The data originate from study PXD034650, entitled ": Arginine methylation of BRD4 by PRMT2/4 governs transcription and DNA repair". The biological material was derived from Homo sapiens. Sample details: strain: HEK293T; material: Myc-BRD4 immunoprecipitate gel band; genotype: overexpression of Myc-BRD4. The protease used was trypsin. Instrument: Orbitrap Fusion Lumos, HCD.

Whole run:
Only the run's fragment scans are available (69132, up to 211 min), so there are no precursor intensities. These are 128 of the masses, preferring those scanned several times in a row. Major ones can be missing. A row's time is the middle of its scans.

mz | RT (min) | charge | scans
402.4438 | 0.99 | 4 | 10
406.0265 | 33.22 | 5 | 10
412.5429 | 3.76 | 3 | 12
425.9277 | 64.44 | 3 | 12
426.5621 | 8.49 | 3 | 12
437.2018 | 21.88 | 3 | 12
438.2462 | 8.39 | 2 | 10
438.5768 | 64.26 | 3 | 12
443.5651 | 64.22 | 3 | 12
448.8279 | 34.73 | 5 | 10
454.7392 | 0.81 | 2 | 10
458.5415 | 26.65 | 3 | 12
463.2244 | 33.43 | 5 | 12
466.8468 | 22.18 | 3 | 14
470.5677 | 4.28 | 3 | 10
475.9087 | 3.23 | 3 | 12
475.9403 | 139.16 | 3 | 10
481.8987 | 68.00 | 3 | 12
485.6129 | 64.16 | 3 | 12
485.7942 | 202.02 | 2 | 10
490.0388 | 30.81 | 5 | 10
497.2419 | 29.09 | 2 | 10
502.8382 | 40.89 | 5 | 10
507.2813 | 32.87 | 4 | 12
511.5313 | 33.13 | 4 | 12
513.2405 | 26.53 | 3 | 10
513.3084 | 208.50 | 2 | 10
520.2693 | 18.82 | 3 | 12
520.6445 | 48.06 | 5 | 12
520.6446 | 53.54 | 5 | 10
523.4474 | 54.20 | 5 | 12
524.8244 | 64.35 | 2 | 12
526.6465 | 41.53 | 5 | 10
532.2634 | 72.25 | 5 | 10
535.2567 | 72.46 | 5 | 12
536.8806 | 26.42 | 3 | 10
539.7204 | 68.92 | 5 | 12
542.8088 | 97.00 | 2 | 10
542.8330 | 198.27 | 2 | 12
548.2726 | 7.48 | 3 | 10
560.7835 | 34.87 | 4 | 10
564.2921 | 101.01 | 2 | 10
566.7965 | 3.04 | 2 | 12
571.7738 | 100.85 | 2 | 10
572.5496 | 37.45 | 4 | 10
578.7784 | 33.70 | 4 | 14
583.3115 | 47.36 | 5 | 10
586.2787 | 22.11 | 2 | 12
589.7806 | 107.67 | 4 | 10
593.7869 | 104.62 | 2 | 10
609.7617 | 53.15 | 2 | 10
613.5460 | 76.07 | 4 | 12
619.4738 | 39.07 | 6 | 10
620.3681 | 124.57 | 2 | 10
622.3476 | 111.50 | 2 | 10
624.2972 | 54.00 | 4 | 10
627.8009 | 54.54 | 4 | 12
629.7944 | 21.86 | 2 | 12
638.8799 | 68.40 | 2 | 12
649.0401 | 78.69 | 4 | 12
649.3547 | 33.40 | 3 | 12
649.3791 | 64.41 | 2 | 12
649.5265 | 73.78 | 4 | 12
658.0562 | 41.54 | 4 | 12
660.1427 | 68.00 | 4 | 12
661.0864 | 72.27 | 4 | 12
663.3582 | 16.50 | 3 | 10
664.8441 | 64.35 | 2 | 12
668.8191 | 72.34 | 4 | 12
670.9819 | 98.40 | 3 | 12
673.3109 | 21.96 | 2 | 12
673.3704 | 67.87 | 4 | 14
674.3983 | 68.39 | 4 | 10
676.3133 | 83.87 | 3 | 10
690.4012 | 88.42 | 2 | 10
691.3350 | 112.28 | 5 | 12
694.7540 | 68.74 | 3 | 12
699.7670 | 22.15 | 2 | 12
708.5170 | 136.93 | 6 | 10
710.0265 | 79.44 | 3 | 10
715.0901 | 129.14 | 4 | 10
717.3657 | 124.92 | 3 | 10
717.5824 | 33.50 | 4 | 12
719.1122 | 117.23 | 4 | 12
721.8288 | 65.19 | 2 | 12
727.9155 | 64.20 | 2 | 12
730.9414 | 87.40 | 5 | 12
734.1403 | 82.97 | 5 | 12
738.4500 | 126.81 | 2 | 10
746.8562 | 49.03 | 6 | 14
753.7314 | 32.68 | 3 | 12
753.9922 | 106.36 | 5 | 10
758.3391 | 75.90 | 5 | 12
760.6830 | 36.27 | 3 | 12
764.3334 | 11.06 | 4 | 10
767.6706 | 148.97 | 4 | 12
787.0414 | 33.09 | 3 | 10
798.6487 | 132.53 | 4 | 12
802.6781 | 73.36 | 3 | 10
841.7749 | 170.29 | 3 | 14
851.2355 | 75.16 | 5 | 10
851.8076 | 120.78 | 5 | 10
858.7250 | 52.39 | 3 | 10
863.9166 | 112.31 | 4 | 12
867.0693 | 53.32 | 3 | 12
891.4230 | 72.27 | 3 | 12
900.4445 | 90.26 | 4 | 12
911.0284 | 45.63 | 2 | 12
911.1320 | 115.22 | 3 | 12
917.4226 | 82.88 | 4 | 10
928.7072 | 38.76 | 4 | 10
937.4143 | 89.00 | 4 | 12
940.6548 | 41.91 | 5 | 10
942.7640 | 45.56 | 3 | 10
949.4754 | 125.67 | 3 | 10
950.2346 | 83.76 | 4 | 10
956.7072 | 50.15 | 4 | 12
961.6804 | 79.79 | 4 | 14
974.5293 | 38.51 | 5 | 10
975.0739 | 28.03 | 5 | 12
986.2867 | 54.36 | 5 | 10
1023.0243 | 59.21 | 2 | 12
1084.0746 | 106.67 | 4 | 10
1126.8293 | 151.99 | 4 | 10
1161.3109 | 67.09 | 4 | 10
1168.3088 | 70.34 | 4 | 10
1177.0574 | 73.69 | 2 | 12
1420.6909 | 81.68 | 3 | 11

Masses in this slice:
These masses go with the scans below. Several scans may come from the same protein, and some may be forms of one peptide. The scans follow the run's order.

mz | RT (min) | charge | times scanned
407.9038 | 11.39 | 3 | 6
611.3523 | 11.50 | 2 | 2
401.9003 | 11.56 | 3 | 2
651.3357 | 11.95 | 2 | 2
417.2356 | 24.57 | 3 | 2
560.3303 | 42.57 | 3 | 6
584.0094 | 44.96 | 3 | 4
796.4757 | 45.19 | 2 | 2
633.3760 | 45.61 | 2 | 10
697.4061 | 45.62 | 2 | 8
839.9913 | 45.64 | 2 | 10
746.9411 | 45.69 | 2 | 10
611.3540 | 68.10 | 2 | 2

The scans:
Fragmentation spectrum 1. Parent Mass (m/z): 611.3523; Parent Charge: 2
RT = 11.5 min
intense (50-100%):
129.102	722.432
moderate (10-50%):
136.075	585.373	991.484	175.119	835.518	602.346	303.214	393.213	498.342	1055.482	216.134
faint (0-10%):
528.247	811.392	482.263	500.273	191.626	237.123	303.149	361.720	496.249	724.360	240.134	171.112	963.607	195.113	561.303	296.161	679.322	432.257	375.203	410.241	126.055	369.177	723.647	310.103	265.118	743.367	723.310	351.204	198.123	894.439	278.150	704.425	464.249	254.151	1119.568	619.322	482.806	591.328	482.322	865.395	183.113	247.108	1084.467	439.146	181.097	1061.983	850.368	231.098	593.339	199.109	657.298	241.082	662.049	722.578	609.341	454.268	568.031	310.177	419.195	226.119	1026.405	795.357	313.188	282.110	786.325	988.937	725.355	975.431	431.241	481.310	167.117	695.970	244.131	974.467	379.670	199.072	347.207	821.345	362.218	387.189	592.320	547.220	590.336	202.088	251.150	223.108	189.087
Assignment: EEKIHSPIIR (confidence 99%)
Peaks accounted for: 722.432 -> y6, 585.373 -> y5, 175.119 -> y1, 835.518 -> y7, 602.346 -> parent-H2O²⁺, 498.342 -> y4, 482.263 -> b4-H2O, 500.273 -> b4, 361.720 -> y6²⁺, 724.360 -> b6, 963.607 -> y8, 369.177 -> b3-H2O, 704.425 -> y6-H2O, 619.322 -> b5-H2O, 231.098 -> a2, 241.082 -> b2-H2O, 481.310 -> y4-NH3, 387.189 -> b3

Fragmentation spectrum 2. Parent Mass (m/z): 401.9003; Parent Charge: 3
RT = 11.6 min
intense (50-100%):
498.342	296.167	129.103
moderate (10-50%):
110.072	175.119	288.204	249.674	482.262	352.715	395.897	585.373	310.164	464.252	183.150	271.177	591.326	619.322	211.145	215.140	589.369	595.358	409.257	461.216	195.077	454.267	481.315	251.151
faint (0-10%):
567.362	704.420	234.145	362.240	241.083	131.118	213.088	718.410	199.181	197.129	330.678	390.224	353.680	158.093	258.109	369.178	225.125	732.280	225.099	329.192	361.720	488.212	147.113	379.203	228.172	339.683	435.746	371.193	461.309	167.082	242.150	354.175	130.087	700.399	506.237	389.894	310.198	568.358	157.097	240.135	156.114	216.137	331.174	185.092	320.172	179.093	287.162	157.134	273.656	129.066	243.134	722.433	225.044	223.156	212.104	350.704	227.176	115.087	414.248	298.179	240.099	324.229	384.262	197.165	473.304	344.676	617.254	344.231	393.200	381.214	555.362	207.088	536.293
Assignment: EE[Dehydrated]KIHSPIIR (confidence 15%); alternatively E[Dehydrated]EKIHSPIIR (confidence 15%); alternatively another sequence or form (confidence 70%)
The peaks do not settle the modification site.
Fragments explained for the leading candidate: 498.342 -> y4, 110.072 -> H immonium, 175.119 -> y1, 288.204 -> y2, 249.674 -> y4²⁺, 482.262 -> b4, 352.715 -> y6-H2O²⁺, 395.897 -> parent-H2O³⁺, 585.373 -> y5, 310.164 -> b5²⁺, 464.252 -> b4-H2O, 183.150 -> int. PI-CO, 271.177 -> y2-NH3, 591.326 -> a5, 619.322 -> b5, 211.145 -> int. PI, 409.257 -> y7-H2O²⁺, 454.267 -> a4, 481.315 -> y4-NH3, 251.151 -> int. IH, 567.362 -> y5-H2O, 704.420 -> y6-H2O, 241.083 -> b2, 213.088 -> a2, 199.181 -> int. II-CO, 353.680 -> b6²⁺, 158.093 -> y1-NH3, 369.178 -> b3, 225.099 -> int. HS, 361.720 -> y6²⁺, 240.135 -> int. E[Dehydrated]K, 185.092 -> b3²⁺, 722.433 -> y6, 223.156 -> int. IH-CO, 227.176 -> int. II, 298.179 -> int. SPI, 324.229 -> int. PII, 384.262 -> y3-NH3, 473.304 -> y8-H2O²⁺, 344.676 -> b6-H2O²⁺, 393.200 -> b7-H2O²⁺, 207.088 -> int. HS-H2O

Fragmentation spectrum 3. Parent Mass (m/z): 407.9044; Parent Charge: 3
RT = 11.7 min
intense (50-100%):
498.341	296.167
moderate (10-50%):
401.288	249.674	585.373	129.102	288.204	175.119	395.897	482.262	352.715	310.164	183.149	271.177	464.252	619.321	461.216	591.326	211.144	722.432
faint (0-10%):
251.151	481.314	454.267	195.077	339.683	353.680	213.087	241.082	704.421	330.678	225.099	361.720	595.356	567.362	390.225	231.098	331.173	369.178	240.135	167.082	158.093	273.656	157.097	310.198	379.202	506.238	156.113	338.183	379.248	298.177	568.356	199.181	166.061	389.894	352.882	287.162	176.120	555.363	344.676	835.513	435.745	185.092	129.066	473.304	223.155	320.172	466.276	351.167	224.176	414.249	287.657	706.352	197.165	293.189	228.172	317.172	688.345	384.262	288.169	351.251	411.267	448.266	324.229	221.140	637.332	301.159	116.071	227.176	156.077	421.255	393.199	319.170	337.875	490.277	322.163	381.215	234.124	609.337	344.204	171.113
Same neutral mass as scan 1, at another charge and at about the same time. The peaks in common include that scan's y1, y4, y5, y6, y6²⁺ and y7.
Assignment: EEKIHSPIIR (confidence 99%)
Peaks accounted for: 498.341 -> y4, 401.288 -> y3, 249.674 -> y4²⁺, 585.373 -> y5, 288.204 -> y2, 175.119 -> y1, 482.262 -> b4-H2O, 352.715 -> y6-H2O²⁺, 310.164 -> b5-H2O²⁺, 183.149 -> int. PI-CO, 271.177 -> y2-NH3, 619.321 -> b5-H2O, 211.144 -> int. PI, 722.432 -> y6, 251.151 -> int. IH, 481.314 -> y4-NH3, 353.680 -> b6-H2O²⁺, 241.082 -> b2-H2O, 704.421 -> y6-H2O, 225.099 -> int. HS, 361.720 -> y6²⁺, 567.362 -> y5-H2O, 231.098 -> a2, 369.178 -> b3-H2O, 158.093 -> y1-NH3, 338.183 -> int. IHS, 379.248 -> int. KIH, 298.177 -> int. SPI, 199.181 -> int. II-CO, 835.513 -> y7, 185.092 -> b3-H2O²⁺, 473.304 -> y8-H2O²⁺, 223.155 -> int. IH-CO, 320.172 -> int. IHS-H2O, 466.276 -> int. KIHS, 706.352 -> b6-H2O, 293.189 -> y5²⁺, 384.262 -> y3-NH3, 324.229 -> int. PII, 637.332 -> b5, 227.176 -> int. II, 319.170 -> b5²⁺, 609.337 -> a5

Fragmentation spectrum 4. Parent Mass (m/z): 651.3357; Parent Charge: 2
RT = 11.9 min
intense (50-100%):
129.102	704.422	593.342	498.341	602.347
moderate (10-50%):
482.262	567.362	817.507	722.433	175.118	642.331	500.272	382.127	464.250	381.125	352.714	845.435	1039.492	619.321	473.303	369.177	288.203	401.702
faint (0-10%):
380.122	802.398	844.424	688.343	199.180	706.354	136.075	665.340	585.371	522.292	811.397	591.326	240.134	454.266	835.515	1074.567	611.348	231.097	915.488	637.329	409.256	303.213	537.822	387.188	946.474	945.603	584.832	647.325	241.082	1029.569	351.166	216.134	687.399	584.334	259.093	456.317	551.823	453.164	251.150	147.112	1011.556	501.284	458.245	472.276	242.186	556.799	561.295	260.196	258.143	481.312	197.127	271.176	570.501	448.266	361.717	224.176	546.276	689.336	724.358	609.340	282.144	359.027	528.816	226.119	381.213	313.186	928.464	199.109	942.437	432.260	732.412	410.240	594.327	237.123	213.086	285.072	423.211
Compared with scan 3, the neutral mass is about 79.97 Da heavier. The peaks in common include that scan's b5, y1, y2 and y4. Shifted by that mass, divided by the ion's charge: that scan's y5 to 665.340, y6 to 802.398, y6²⁺ to 401.702, y7 to 915.488.
Assignment: EEKIHS[Phospho]PIIR (confidence 99%)
Peaks accounted for: 704.422 -> y6-H3PO4, 498.341 -> y4, 602.347 -> parent-H3PO4²⁺, 482.262 -> b4-H2O, 567.362 -> y5-H3PO4, 817.507 -> y7-H3PO4, 175.118 -> y1, 642.331 -> parent-H2O²⁺, 500.272 -> b4, 352.714 -> y6-H3PO4²⁺, 619.321 -> b5-H2O, 473.303 -> y8-H3PO4²⁺, 369.177 -> b3-H2O, 288.203 -> y2, 401.702 -> y6²⁺, 802.398 -> y6, 706.354 -> b6-H3PO4, 665.340 -> y5, 522.292 -> y8²⁺, 240.134 -> int. EK-H2O, 231.097 -> a2, 915.488 -> y7, 637.329 -> b5, 409.256 -> y7-H3PO4²⁺, 537.822 -> y9-H3PO4²⁺, 387.188 -> b3, 945.603 -> y8-H3PO4, 647.325 -> y5-H2O, 241.082 -> b2-H2O, 1029.569 -> b9-H3PO4, 259.093 -> b2, 251.150 -> int. IH, 458.245 -> y7²⁺, 472.276 -> a4, 242.186 -> int. KI, 258.143 -> int. EK, 481.312 -> y4-NH3, 271.176 -> y2-NH3, 609.340 -> a5

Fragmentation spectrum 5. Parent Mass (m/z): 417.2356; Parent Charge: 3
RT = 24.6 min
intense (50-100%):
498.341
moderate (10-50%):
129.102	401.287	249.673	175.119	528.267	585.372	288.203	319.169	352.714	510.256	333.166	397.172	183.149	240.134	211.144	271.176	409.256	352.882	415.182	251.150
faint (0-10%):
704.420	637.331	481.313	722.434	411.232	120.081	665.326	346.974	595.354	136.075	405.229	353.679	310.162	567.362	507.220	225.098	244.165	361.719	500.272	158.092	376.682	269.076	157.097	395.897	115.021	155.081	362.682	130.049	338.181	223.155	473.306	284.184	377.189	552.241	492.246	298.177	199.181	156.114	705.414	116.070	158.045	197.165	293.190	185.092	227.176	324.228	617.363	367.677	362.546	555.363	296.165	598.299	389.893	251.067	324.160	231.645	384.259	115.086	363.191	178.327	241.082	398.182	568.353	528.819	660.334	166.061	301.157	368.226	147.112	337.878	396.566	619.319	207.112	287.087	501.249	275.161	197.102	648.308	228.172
Against scan 3, this peptide measures about 27.99 Da heavier. Shared peaks include scan 3's y2, y3, y4, y4²⁺, y5, y5²⁺, y6 and y6²⁺. Shifted by that mass, divided by the ion's charge: scan 3's b5 to 665.326, b5²⁺ to 333.166.
Assignment: [Formyl]-EEKIHSPIIR (confidence 90%)
Peaks accounted for: 498.341 -> y4, 401.287 -> y3, 249.673 -> y4²⁺, 175.119 -> y1, 528.267 -> b4, 585.372 -> y5, 288.203 -> y2, 352.714 -> y6-H2O²⁺, 510.256 -> b4-H2O, 333.166 -> b5²⁺, 397.172 -> b3-H2O, 183.149 -> int. PI-CO, 211.144 -> int. PI, 271.176 -> y2-NH3, 409.256 -> y7-H2O²⁺, 415.182 -> b3, 251.150 -> int. IH, 704.420 -> y6-H2O, 637.331 -> a5, 481.313 -> y4-NH3, 722.434 -> y6, 411.232 -> parent-H2O³⁺, 665.326 -> b5, 567.362 -> y5-H2O, 225.098 -> int. HS, 361.719 -> y6²⁺, 500.272 -> a4, 158.092 -> y1-NH3, 376.682 -> b6²⁺, 269.076 -> b2-H2O, 157.097 -> int. SP-CO, 130.049 -> a1, 338.181 -> int. IHS, 223.155 -> int. IH-CO, 473.306 -> y8-H2O²⁺, 284.184 -> y5-H2O²⁺, 298.177 -> int. SPI, 199.181 -> int. II-CO, 158.045 -> b1, 293.190 -> y5²⁺, 185.092 -> int. SP, 227.176 -> int. II, 324.228 -> int. PII, 367.677 -> b6-H2O²⁺, 324.160 -> b5-H2O²⁺, 384.259 -> y3-NH3, 287.087 -> b2, 197.102 -> int. HS-CO

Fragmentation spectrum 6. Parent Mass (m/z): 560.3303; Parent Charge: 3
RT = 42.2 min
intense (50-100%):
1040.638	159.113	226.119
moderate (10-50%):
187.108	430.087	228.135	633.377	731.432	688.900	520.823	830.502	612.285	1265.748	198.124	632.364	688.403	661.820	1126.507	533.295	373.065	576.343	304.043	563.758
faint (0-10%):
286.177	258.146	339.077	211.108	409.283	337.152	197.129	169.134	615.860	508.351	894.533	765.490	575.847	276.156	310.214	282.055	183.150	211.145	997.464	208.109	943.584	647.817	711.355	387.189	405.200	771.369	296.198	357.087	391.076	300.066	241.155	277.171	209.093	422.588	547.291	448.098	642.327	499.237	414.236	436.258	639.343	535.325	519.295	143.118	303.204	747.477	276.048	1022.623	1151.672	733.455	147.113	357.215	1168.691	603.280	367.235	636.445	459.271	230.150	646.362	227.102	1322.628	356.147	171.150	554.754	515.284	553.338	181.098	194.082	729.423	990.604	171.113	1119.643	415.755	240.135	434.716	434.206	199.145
Assignment: SVVQPQPLVVVKEEK (confidence 99%)
Peaks accounted for: 1040.638 -> y9, 159.113 -> a2, 226.119 -> int. QP, 187.108 -> b2, 228.135 -> int. VQ, 633.377 -> y11²⁺, 731.432 -> y6, 688.900 -> y12-NH3²⁺, 520.823 -> y9²⁺, 830.502 -> y7, 1265.748 -> y11, 198.124 -> int. QP-CO, 632.364 -> y5, 688.403 -> y12-H2O²⁺, 533.295 -> y4, 576.343 -> y10-NH3²⁺, 286.177 -> b3, 258.146 -> y2-H2O, 409.283 -> int. PLVV, 508.351 -> int. PLVVV, 575.847 -> y10-H2O²⁺, 276.156 -> y2, 310.214 -> int. PLV, 183.150 -> int. PL-CO, 211.145 -> int. PL, 943.584 -> y8, 387.189 -> y3-H2O, 405.200 -> y3, 414.236 -> b4, 436.258 -> int. PQPL, 639.343 -> b6, 535.325 -> int. PQPLV, 1022.623 -> y9-H2O, 1151.672 -> y10-NH3, 147.113 -> y1, 357.215 -> y6-H2O²⁺, 1168.691 -> y10, 636.445 -> int. PLVVVK, 171.150 -> int. VV-CO, 515.284 -> y4-H2O, 415.755 -> y7²⁺, 199.145 -> int. VV

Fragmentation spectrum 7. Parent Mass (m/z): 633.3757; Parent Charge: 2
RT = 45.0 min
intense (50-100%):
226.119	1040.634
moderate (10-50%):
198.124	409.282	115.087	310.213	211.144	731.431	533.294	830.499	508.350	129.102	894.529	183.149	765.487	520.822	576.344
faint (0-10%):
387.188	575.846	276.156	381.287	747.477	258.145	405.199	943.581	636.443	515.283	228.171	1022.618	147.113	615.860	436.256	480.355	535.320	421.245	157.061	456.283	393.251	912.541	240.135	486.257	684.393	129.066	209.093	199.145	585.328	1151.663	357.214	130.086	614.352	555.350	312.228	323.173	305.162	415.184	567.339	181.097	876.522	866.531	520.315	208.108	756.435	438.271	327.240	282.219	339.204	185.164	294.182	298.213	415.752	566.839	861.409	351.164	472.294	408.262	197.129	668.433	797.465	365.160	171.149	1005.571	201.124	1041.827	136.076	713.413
Relative to scan 6, this peptide measures about 413.23 Da lighter. Shared peaks include that scan's y3, y4, y6, y7, y7²⁺, y8, y9 and y9²⁺.
Assignment: PQPLVVVKEEK (confidence 99%)
Peaks accounted for: 226.119 -> b2, 1040.634 -> y9, 198.124 -> a2, 409.282 -> int. PLVV, 310.213 -> int. PLV, 211.144 -> int. PL, 731.431 -> y6, 533.294 -> y4, 830.499 -> y7, 508.350 -> int. PLVVV, 129.102 -> y1-H2O, 183.149 -> int. PL-CO, 520.822 -> y9²⁺, 576.344 -> y10-NH3²⁺, 387.188 -> y3-H2O, 575.846 -> y10-H2O²⁺, 276.156 -> y2, 258.145 -> y2-H2O, 405.199 -> y3, 943.581 -> y8, 636.443 -> int. PLVVVK, 515.283 -> y4-H2O, 228.171 -> int. VK, 1022.618 -> y9-H2O, 147.113 -> y1, 436.256 -> b4, 535.320 -> b5, 456.283 -> int. VVKE, 486.257 -> int. VKEE, 209.093 -> b2-NH3, 199.145 -> int. VV, 1151.663 -> y10-NH3, 357.214 -> y6-H2O²⁺, 130.086 -> y1-NH3, 614.352 -> y5-H2O, 312.228 -> int. LVV, 323.173 -> b3, 305.162 -> b3-H2O, 208.108 -> b2-H2O, 438.271 -> int. QPLV, 327.240 -> int. VVK, 339.204 -> int. QPL, 298.213 -> int. VVV, 415.752 -> y7²⁺, 472.294 -> y8²⁺, 408.262 -> a4, 171.149 -> int. VV-CO, 713.413 -> y6-H2O

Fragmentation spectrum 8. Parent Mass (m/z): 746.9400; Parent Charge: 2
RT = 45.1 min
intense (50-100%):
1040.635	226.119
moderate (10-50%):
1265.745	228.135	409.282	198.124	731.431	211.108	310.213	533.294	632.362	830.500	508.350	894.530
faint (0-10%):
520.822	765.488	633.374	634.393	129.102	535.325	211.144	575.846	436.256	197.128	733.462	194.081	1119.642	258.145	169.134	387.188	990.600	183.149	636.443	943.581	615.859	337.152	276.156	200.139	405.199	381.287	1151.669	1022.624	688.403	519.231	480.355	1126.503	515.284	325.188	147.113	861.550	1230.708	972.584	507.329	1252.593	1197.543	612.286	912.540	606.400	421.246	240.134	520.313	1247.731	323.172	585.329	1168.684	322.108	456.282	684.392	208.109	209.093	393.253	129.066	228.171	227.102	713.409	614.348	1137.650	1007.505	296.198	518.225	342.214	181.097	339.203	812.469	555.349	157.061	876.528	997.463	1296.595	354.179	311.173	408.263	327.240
Compared with scan 6, this peptide measures about 186.10 Da lighter. The peaks in common include scan 6's y5, y6, y7, y8, y9, y9²⁺, y11 and y11²⁺. Moved by the same mass: that scan's b4 to 228.135 (b2 here).
Assignment: VQPQPLVVVKEEK (confidence 99%)
Peaks accounted for: 1040.635 -> y9, 226.119 -> int. QP, 1265.745 -> y11, 228.135 -> b2, 409.282 -> int. PLVV, 198.124 -> int. QP-CO, 731.431 -> y6, 211.108 -> b2-NH3, 310.213 -> int. PLV, 533.294 -> y4, 632.362 -> y5, 830.500 -> y7, 508.350 -> int. PLVVV, 520.822 -> y9²⁺, 633.374 -> y11²⁺, 634.393 -> int. PQPLVV, 129.102 -> y1-H2O, 535.325 -> int. PQPLV, 211.144 -> int. PL, 575.846 -> y10-H2O²⁺, 436.256 -> int. PQPL, 258.145 -> y2-H2O, 387.188 -> y3-H2O, 183.149 -> int. PL-CO, 636.443 -> int. PLVVVK, 943.581 -> y8, 276.156 -> y2, 200.139 -> a2, 405.199 -> y3, 1151.669 -> y10-NH3, 1022.624 -> y9-H2O, 688.403 -> y12-H2O²⁺, 515.284 -> y4-H2O, 325.188 -> b3, 147.113 -> y1, 1247.731 -> y11-H2O, 323.172 -> int. PQP, 456.282 -> int. VVKE, 228.171 -> int. VK, 614.348 -> y5-H2O, 339.203 -> int. QPL, 354.179 -> int. QPQ, 327.240 -> int. VVK

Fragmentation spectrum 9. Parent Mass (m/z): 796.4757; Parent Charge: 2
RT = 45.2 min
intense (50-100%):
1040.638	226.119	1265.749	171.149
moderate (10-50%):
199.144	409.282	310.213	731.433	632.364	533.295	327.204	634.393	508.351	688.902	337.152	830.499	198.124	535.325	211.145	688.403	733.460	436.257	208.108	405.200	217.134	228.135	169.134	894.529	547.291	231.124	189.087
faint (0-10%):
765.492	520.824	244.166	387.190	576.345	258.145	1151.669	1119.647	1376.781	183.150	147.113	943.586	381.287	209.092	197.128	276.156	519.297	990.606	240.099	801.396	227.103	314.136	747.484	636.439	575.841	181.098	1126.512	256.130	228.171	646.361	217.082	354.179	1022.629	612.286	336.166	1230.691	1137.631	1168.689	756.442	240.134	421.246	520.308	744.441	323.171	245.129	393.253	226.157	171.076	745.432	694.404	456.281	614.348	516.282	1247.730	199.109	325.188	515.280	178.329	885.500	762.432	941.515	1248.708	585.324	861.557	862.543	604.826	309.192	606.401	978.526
Against scan 6, this peptide measures about 87.03 Da lighter. Recurring here: scan 6's y5, y6, y7, y8, y9, y9²⁺, y10 and y11. Shifted by that mass: scan 6's b3 to 199.144 (b2 here), b4 to 327.204 (b3 here).
Assignment: VVQPQPLVVVKEEK (confidence 99%)
Peaks accounted for: 1040.638 -> y9, 226.119 -> int. QP, 1265.749 -> y11, 171.149 -> a2, 199.144 -> b2, 409.282 -> int. PLVV, 310.213 -> int. PLV, 731.433 -> y6, 632.364 -> y5, 533.295 -> y4, 327.204 -> b3, 634.393 -> int. PQPLVV, 508.351 -> int. PLVVV, 688.902 -> y12-H2O²⁺ isotope, 830.499 -> y7, 198.124 -> int. QP-CO, 535.325 -> int. PQPLV, 211.145 -> int. PL, 688.403 -> y12-H2O²⁺, 436.257 -> int. PQPL, 405.200 -> y3, 228.135 -> int. VQ, 520.824 -> y9²⁺, 387.190 -> y3-H2O, 576.345 -> y10-NH3²⁺, 258.145 -> y2-H2O, 1151.669 -> y10-NH3, 1376.781 -> y12-NH3, 183.150 -> int. PL-CO, 147.113 -> y1, 943.586 -> y8, 276.156 -> y2, 575.841 -> y10-H2O²⁺, 228.171 -> int. VK, 354.179 -> int. QPQ, 1022.629 -> y9-H2O, 1168.689 -> y10, 744.441 -> b7-H2O, 323.171 -> int. PQP, 745.432 -> b7-NH3, 456.281 -> int. VVKE, 614.348 -> y5-H2O, 1247.730 -> y11-H2O, 325.188 -> int. VQP, 515.280 -> y4-H2O, 309.192 -> b3-H2O

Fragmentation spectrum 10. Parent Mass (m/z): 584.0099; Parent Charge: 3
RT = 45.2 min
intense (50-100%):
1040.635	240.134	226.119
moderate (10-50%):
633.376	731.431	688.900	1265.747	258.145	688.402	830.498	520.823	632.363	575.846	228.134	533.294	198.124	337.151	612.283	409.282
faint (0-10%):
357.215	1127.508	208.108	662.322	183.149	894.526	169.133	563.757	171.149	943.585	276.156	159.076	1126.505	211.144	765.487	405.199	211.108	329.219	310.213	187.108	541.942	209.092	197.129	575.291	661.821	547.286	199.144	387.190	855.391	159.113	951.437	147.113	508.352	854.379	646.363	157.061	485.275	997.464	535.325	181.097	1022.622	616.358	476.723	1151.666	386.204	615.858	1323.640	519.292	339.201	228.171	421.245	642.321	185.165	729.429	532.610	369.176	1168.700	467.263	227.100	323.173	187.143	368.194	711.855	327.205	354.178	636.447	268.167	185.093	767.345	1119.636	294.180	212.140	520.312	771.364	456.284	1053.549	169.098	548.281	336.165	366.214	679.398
Relative to scan 6, the neutral mass is about 71.04 Da heavier. Shared peaks include scan 6's y6, y7, y8, y9, y9²⁺, y10, y11 and y11²⁺. Shifted by that mass: that scan's b2 to 258.145 (b3 here), b3 to 357.215 (b4 here), b4 to 485.275 (b5 here).
Assignment: ASVVQPQPLVVVKEEK (confidence 99%)
Peaks accounted for: 1040.635 -> y9, 240.134 -> b3-H2O, 226.119 -> int. QP, 633.376 -> y11²⁺, 731.431 -> y6, 688.900 -> y12-NH3²⁺, 1265.747 -> y11, 258.145 -> b3, 688.402 -> y12-H2O²⁺, 830.498 -> y7, 520.823 -> y9²⁺, 632.363 -> y5, 575.846 -> y10-H2O²⁺, 228.134 -> int. VQ, 533.294 -> y4, 198.124 -> int. QP-CO, 409.282 -> int. PLVV, 357.215 -> b4, 183.149 -> int. PL-CO, 171.149 -> int. VV-CO, 943.585 -> y8, 276.156 -> y2, 159.076 -> b2, 211.144 -> int. PL, 405.199 -> y3, 329.219 -> a4, 310.213 -> int. PLV, 187.108 -> int. SV, 199.144 -> int. VV, 387.190 -> y3-H2O, 159.113 -> int. SV-CO, 147.113 -> y1, 508.352 -> int. PLVVV, 485.275 -> b5, 535.325 -> int. PQPLV, 1022.622 -> y9-H2O, 1151.666 -> y10-NH3, 339.201 -> b4-H2O, 228.171 -> int. VK, 729.429 -> b14-NH3²⁺, 1168.700 -> y10, 467.263 -> b5-H2O, 323.173 -> int. PQP, 327.205 -> int. VVQ, 354.178 -> int. QPQ, 636.447 -> int. PLVVVK, 456.284 -> int. VVKE, 169.098 -> int. SV-H2O, 366.214 -> y6²⁺

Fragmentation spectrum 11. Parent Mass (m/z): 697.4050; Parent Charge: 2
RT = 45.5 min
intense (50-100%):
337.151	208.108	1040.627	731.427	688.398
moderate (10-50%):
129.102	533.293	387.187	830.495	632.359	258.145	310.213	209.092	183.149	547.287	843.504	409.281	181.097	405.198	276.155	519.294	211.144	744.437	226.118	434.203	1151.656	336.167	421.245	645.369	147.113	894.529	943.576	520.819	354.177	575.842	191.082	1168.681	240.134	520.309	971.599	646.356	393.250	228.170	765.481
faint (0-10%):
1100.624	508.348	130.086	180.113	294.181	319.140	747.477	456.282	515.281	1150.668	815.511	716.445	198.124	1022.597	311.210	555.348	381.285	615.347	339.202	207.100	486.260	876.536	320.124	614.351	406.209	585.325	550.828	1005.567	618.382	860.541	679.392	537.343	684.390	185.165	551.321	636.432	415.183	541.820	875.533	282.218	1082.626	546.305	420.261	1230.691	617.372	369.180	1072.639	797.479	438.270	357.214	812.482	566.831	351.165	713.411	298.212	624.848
Relative to scan 8, this peptide measures about 99.07 Da lighter. Recurring here: that scan's y3, y4, y5, y6, y7, y8, y9 and y9²⁺. Moved by the same mass: scan 8's b3 to 226.118 (b2 here).
Assignment: QPQPLVVVKEEK (confidence 99%)
Peaks accounted for: 337.151 -> b3-NH3, 208.108 -> b2-H2O, 1040.627 -> y9, 731.427 -> y6, 688.398 -> parent-H2O²⁺, 129.102 -> y1-H2O, 533.293 -> y4, 387.187 -> y3-H2O, 830.495 -> y7, 632.359 -> y5, 258.145 -> y2-H2O, 310.213 -> int. PLV, 209.092 -> b2-NH3, 183.149 -> int. PL-CO, 547.287 -> b5-NH3, 843.504 -> b8-H2O, 409.281 -> int. PLVV, 405.198 -> y3, 276.155 -> y2, 211.144 -> int. PL, 744.437 -> b7-H2O, 226.118 -> b2, 434.203 -> b4-NH3, 1151.656 -> y10-NH3, 336.167 -> b3-H2O, 645.369 -> b6-H2O, 147.113 -> y1, 943.576 -> y8, 520.819 -> y9²⁺, 354.177 -> b3, 575.842 -> y10-H2O²⁺, 1168.681 -> y10, 971.599 -> b9-H2O, 646.356 -> b6-NH3, 228.170 -> int. VK, 508.348 -> int. PLVVV, 130.086 -> y1-NH3, 456.282 -> int. VVKE, 515.281 -> y4-H2O, 1150.668 -> y10-H2O, 198.124 -> a2, 339.202 -> int. QPL, 614.351 -> y5-H2O, 550.828 -> b10-H2O²⁺, 551.321 -> b10-NH3²⁺, 546.305 -> b5-H2O, 438.270 -> int. QPLV, 357.214 -> y6-H2O²⁺, 812.482 -> y7-H2O, 713.411 -> y6-H2O, 298.212 -> int. VVV

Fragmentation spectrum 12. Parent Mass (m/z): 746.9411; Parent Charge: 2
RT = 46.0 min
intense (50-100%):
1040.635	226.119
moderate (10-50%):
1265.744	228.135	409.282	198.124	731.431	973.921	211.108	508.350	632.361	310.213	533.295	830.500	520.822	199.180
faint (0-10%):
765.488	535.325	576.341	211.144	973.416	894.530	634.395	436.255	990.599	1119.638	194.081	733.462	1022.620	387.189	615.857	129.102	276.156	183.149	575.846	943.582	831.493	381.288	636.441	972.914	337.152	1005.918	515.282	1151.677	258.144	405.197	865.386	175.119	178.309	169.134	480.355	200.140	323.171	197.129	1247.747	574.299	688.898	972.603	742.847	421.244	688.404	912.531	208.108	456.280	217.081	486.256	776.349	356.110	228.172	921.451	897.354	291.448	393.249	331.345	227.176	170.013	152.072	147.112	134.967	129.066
Same precursor as scan 8. Shared peaks include scan 8's y4, y5, y6, y7, y8, y9, y9²⁺ and y11.
Assignment: VQPQPLVVVKEEK (confidence 99%)
Peaks accounted for: 1040.635 -> y9, 226.119 -> int. QP, 1265.744 -> y11, 228.135 -> b2, 409.282 -> int. PLVV, 198.124 -> int. QP-CO, 731.431 -> y6, 211.108 -> b2-NH3, 508.350 -> int. PLVVV, 632.361 -> y5, 310.213 -> int. PLV, 533.295 -> y4, 830.500 -> y7, 520.822 -> y9²⁺, 535.325 -> int. PQPLV, 576.341 -> y10-NH3²⁺, 211.144 -> int. PL, 634.395 -> int. PQPLVV, 436.255 -> int. PQPL, 1022.620 -> y9-H2O, 387.189 -> y3-H2O, 129.102 -> y1-H2O, 276.156 -> y2, 183.149 -> int. PL-CO, 575.846 -> y10-H2O²⁺, 943.582 -> y8, 636.441 -> int. PLVVVK, 515.282 -> y4-H2O, 1151.677 -> y10-NH3, 258.144 -> y2-H2O, 405.197 -> y3, 200.140 -> a2, 323.171 -> int. PQP, 1247.747 -> y11-H2O, 688.898 -> y12-NH3²⁺, 688.404 -> y12-H2O²⁺, 456.280 -> int. VVKE, 486.256 -> int. VKEE, 228.172 -> int. VK, 147.112 -> y1

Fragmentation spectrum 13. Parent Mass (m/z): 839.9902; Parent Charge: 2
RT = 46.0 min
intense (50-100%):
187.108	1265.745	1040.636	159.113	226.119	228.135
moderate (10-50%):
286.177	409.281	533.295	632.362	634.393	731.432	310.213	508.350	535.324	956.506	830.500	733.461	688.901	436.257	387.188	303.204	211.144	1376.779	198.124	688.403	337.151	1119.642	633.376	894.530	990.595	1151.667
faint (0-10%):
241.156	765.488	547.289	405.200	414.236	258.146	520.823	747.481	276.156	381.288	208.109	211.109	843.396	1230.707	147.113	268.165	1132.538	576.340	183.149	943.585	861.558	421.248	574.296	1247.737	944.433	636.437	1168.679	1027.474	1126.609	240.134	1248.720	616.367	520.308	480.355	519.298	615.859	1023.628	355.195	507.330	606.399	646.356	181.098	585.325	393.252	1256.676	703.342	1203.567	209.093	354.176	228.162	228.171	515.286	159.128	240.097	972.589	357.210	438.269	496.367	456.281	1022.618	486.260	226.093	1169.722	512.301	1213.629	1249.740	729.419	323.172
The same neutral mass as scan 6, in a different charge state, but 4 min later. The peaks in common include that scan's y5, y6, y7, y8, y9, y9²⁺, y11 and y11²⁺.
Assignment: SVVQPQPLVVVKEEK (confidence 99%)
Peaks accounted for: 187.108 -> b2, 1265.745 -> y11, 1040.636 -> y9, 159.113 -> a2, 226.119 -> int. QP, 228.135 -> int. VQ, 286.177 -> b3, 409.281 -> int. PLVV, 533.295 -> y4, 632.362 -> y5, 634.393 -> int. PQPLVV, 731.432 -> y6, 310.213 -> int. PLV, 508.350 -> int. PLVVV, 535.324 -> int. PQPLV, 830.500 -> y7, 688.901 -> y12-NH3²⁺, 436.257 -> int. PQPL, 387.188 -> y3-H2O, 211.144 -> int. PL, 1376.779 -> y12-NH3, 198.124 -> int. QP-CO, 688.403 -> y12-H2O²⁺, 633.376 -> y11²⁺, 1151.667 -> y10-NH3, 405.200 -> y3, 414.236 -> b4, 258.146 -> y2-H2O, 520.823 -> y9²⁺, 276.156 -> y2, 147.113 -> y1, 268.165 -> b3-H2O, 576.340 -> y10-NH3²⁺, 183.149 -> int. PL-CO, 943.585 -> y8, 1247.737 -> y11-H2O, 1248.720 -> y11-NH3, 354.176 -> int. QPQ, 228.171 -> int. VK, 515.286 -> y4-H2O, 438.269 -> int. QPLV, 456.281 -> int. VVKE, 1022.618 -> y9-H2O, 486.260 -> int. VKEE, 323.172 -> int. PQP

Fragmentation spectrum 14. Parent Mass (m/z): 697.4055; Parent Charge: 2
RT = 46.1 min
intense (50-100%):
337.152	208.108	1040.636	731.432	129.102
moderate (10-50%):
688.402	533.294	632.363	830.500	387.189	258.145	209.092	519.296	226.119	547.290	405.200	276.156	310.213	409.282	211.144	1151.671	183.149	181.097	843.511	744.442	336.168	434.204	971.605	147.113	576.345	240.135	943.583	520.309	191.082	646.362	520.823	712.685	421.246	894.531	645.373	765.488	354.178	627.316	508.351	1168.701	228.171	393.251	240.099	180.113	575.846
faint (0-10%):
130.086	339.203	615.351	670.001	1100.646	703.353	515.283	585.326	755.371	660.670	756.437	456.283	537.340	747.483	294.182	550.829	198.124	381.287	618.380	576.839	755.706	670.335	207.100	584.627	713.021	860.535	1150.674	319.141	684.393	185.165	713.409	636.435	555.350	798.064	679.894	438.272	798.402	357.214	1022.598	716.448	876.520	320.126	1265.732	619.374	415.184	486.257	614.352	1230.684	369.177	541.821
The same precursor as scan 11. Shared peaks include that scan's y4, y5, y6, y7, y8, y9, y9²⁺ and y10.
Assignment: QPQPLVVVKEEK (confidence 99%)
Peaks accounted for: 337.152 -> b3-NH3, 208.108 -> b2-H2O, 1040.636 -> y9, 731.432 -> y6, 129.102 -> y1-H2O, 688.402 -> parent-H2O²⁺, 533.294 -> y4, 632.363 -> y5, 830.500 -> y7, 387.189 -> y3-H2O, 258.145 -> y2-H2O, 209.092 -> b2-NH3, 226.119 -> b2, 547.290 -> b5-NH3, 405.200 -> y3, 276.156 -> y2, 310.213 -> int. PLV, 409.282 -> int. PLVV, 211.144 -> int. PL, 1151.671 -> y10-NH3, 183.149 -> int. PL-CO, 843.511 -> b8-H2O, 744.442 -> b7-H2O, 336.168 -> b3-H2O, 434.204 -> b4-NH3, 971.605 -> b9-H2O, 147.113 -> y1, 943.583 -> y8, 646.362 -> b6-NH3, 520.823 -> y9²⁺, 645.373 -> b6-H2O, 354.178 -> b3, 508.351 -> int. PLVVV, 1168.701 -> y10, 228.171 -> int. VK, 575.846 -> y10-H2O²⁺, 130.086 -> y1-NH3, 339.203 -> int. QPL, 615.351 -> b11-H2O²⁺, 1100.646 -> b10-H2O, 515.283 -> y4-H2O, 456.283 -> int. VVKE, 550.829 -> b10-H2O²⁺, 198.124 -> a2, 438.272 -> int. QPLV, 357.214 -> y6-H2O²⁺, 486.257 -> int. VKEE, 614.352 -> y5-H2O, 1230.684 -> b11-NH3

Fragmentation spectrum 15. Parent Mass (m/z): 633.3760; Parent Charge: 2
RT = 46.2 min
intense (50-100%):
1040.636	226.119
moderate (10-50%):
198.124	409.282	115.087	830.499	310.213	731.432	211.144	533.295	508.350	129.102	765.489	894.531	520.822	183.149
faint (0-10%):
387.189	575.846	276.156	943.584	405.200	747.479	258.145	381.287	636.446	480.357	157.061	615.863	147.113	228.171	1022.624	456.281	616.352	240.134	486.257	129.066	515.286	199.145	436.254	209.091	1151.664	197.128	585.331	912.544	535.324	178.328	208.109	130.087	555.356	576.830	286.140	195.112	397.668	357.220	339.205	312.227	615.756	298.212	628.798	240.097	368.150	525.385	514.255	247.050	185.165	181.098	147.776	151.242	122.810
The same precursor as scan 7. Recurring here: scan 7's y2, y3, y4, y6, y7, y8, y9 and y9²⁺.
Assignment: PQPLVVVKEEK (confidence 99%)
Peaks accounted for: 1040.636 -> y9, 226.119 -> b2, 198.124 -> a2, 409.282 -> int. PLVV, 830.499 -> y7, 310.213 -> int. PLV, 731.432 -> y6, 211.144 -> int. PL, 533.295 -> y4, 508.350 -> int. PLVVV, 129.102 -> y1-H2O, 520.822 -> y9²⁺, 183.149 -> int. PL-CO, 387.189 -> y3-H2O, 575.846 -> y10-H2O²⁺, 276.156 -> y2, 943.584 -> y8, 405.200 -> y3, 258.145 -> y2-H2O, 636.446 -> int. PLVVVK, 147.113 -> y1, 228.171 -> int. VK, 1022.624 -> y9-H2O, 456.281 -> int. VVKE, 486.257 -> int. VKEE, 515.286 -> y4-H2O, 199.145 -> int. VV, 436.254 -> b4, 209.091 -> b2-NH3, 1151.664 -> y10-NH3, 535.324 -> b5, 208.109 -> b2-H2O, 130.087 -> y1-NH3, 339.205 -> int. QPL, 312.227 -> int. LVV, 298.212 -> int. VVV

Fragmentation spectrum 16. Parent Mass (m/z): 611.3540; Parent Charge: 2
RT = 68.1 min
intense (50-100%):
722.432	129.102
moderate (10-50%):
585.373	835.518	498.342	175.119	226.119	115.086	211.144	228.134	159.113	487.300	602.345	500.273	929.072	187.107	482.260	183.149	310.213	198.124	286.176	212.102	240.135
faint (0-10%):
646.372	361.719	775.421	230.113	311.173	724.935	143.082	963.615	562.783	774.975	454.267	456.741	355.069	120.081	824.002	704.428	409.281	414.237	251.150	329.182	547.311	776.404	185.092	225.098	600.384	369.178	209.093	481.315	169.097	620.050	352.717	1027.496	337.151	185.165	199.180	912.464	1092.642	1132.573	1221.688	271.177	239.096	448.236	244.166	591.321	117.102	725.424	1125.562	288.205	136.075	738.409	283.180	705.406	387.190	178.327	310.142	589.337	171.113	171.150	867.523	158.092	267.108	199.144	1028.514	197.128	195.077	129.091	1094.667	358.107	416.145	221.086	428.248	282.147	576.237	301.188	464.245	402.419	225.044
Same neutral mass as scan 3, at another charge, but 56 min later. The peaks in common include scan 3's y1, y2, y4, y5, y6, y6²⁺ and y7.
Assignment: EEKIHSPIIR (confidence 99%)
Peaks accounted for: 722.432 -> y6, 585.373 -> y5, 835.518 -> y7, 498.342 -> y4, 175.119 -> y1, 602.345 -> parent-H2O²⁺, 500.273 -> b4, 482.260 -> b4-H2O, 361.719 -> y6²⁺, 963.615 -> y8, 704.428 -> y6-H2O, 369.178 -> b3-H2O, 481.315 -> y4-NH3, 352.717 -> y6-H2O²⁺, 1092.642 -> y9, 271.177 -> y2-NH3, 288.205 -> y2, 705.406 -> y6-NH3, 387.190 -> b3, 158.092 -> y1-NH3

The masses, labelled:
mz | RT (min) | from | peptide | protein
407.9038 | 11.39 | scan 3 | EEKIHSPIIR | BRD4
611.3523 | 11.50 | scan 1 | EEKIHSPIIR | BRD4
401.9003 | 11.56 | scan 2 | EE[Dehydrated]KIHSPIIR (only a guess) | BRD4, if the peptide is right
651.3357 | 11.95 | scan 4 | EEKIHS[Phospho]PIIR | BRD4
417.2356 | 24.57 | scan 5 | [Formyl]-EEKIHSPIIR | BRD4
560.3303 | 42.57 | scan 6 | SVVQPQPLVVVKEEK | BRD4
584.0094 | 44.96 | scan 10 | ASVVQPQPLVVVKEEK | BRD4
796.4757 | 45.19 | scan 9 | VVQPQPLVVVKEEK | BRD4
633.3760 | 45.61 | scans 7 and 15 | PQPLVVVKEEK | BRD4
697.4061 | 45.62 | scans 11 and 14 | QPQPLVVVKEEK | BRD4
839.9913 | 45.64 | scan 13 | SVVQPQPLVVVKEEK | BRD4
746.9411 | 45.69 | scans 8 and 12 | VQPQPLVVVKEEK | BRD4
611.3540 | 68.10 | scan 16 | EEKIHSPIIR | BRD4

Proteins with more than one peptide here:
- Scans 1, 3, 4, 5, 6, 7, 8, 9, 10, 11, 12, 13, 14, 15 and 16: 7 peptides of Bromodomain-containing protein 4 (BRD4, O60885). These scans cover residues 1099-1121 of its 1362 residues. Scan 2 may belong here too.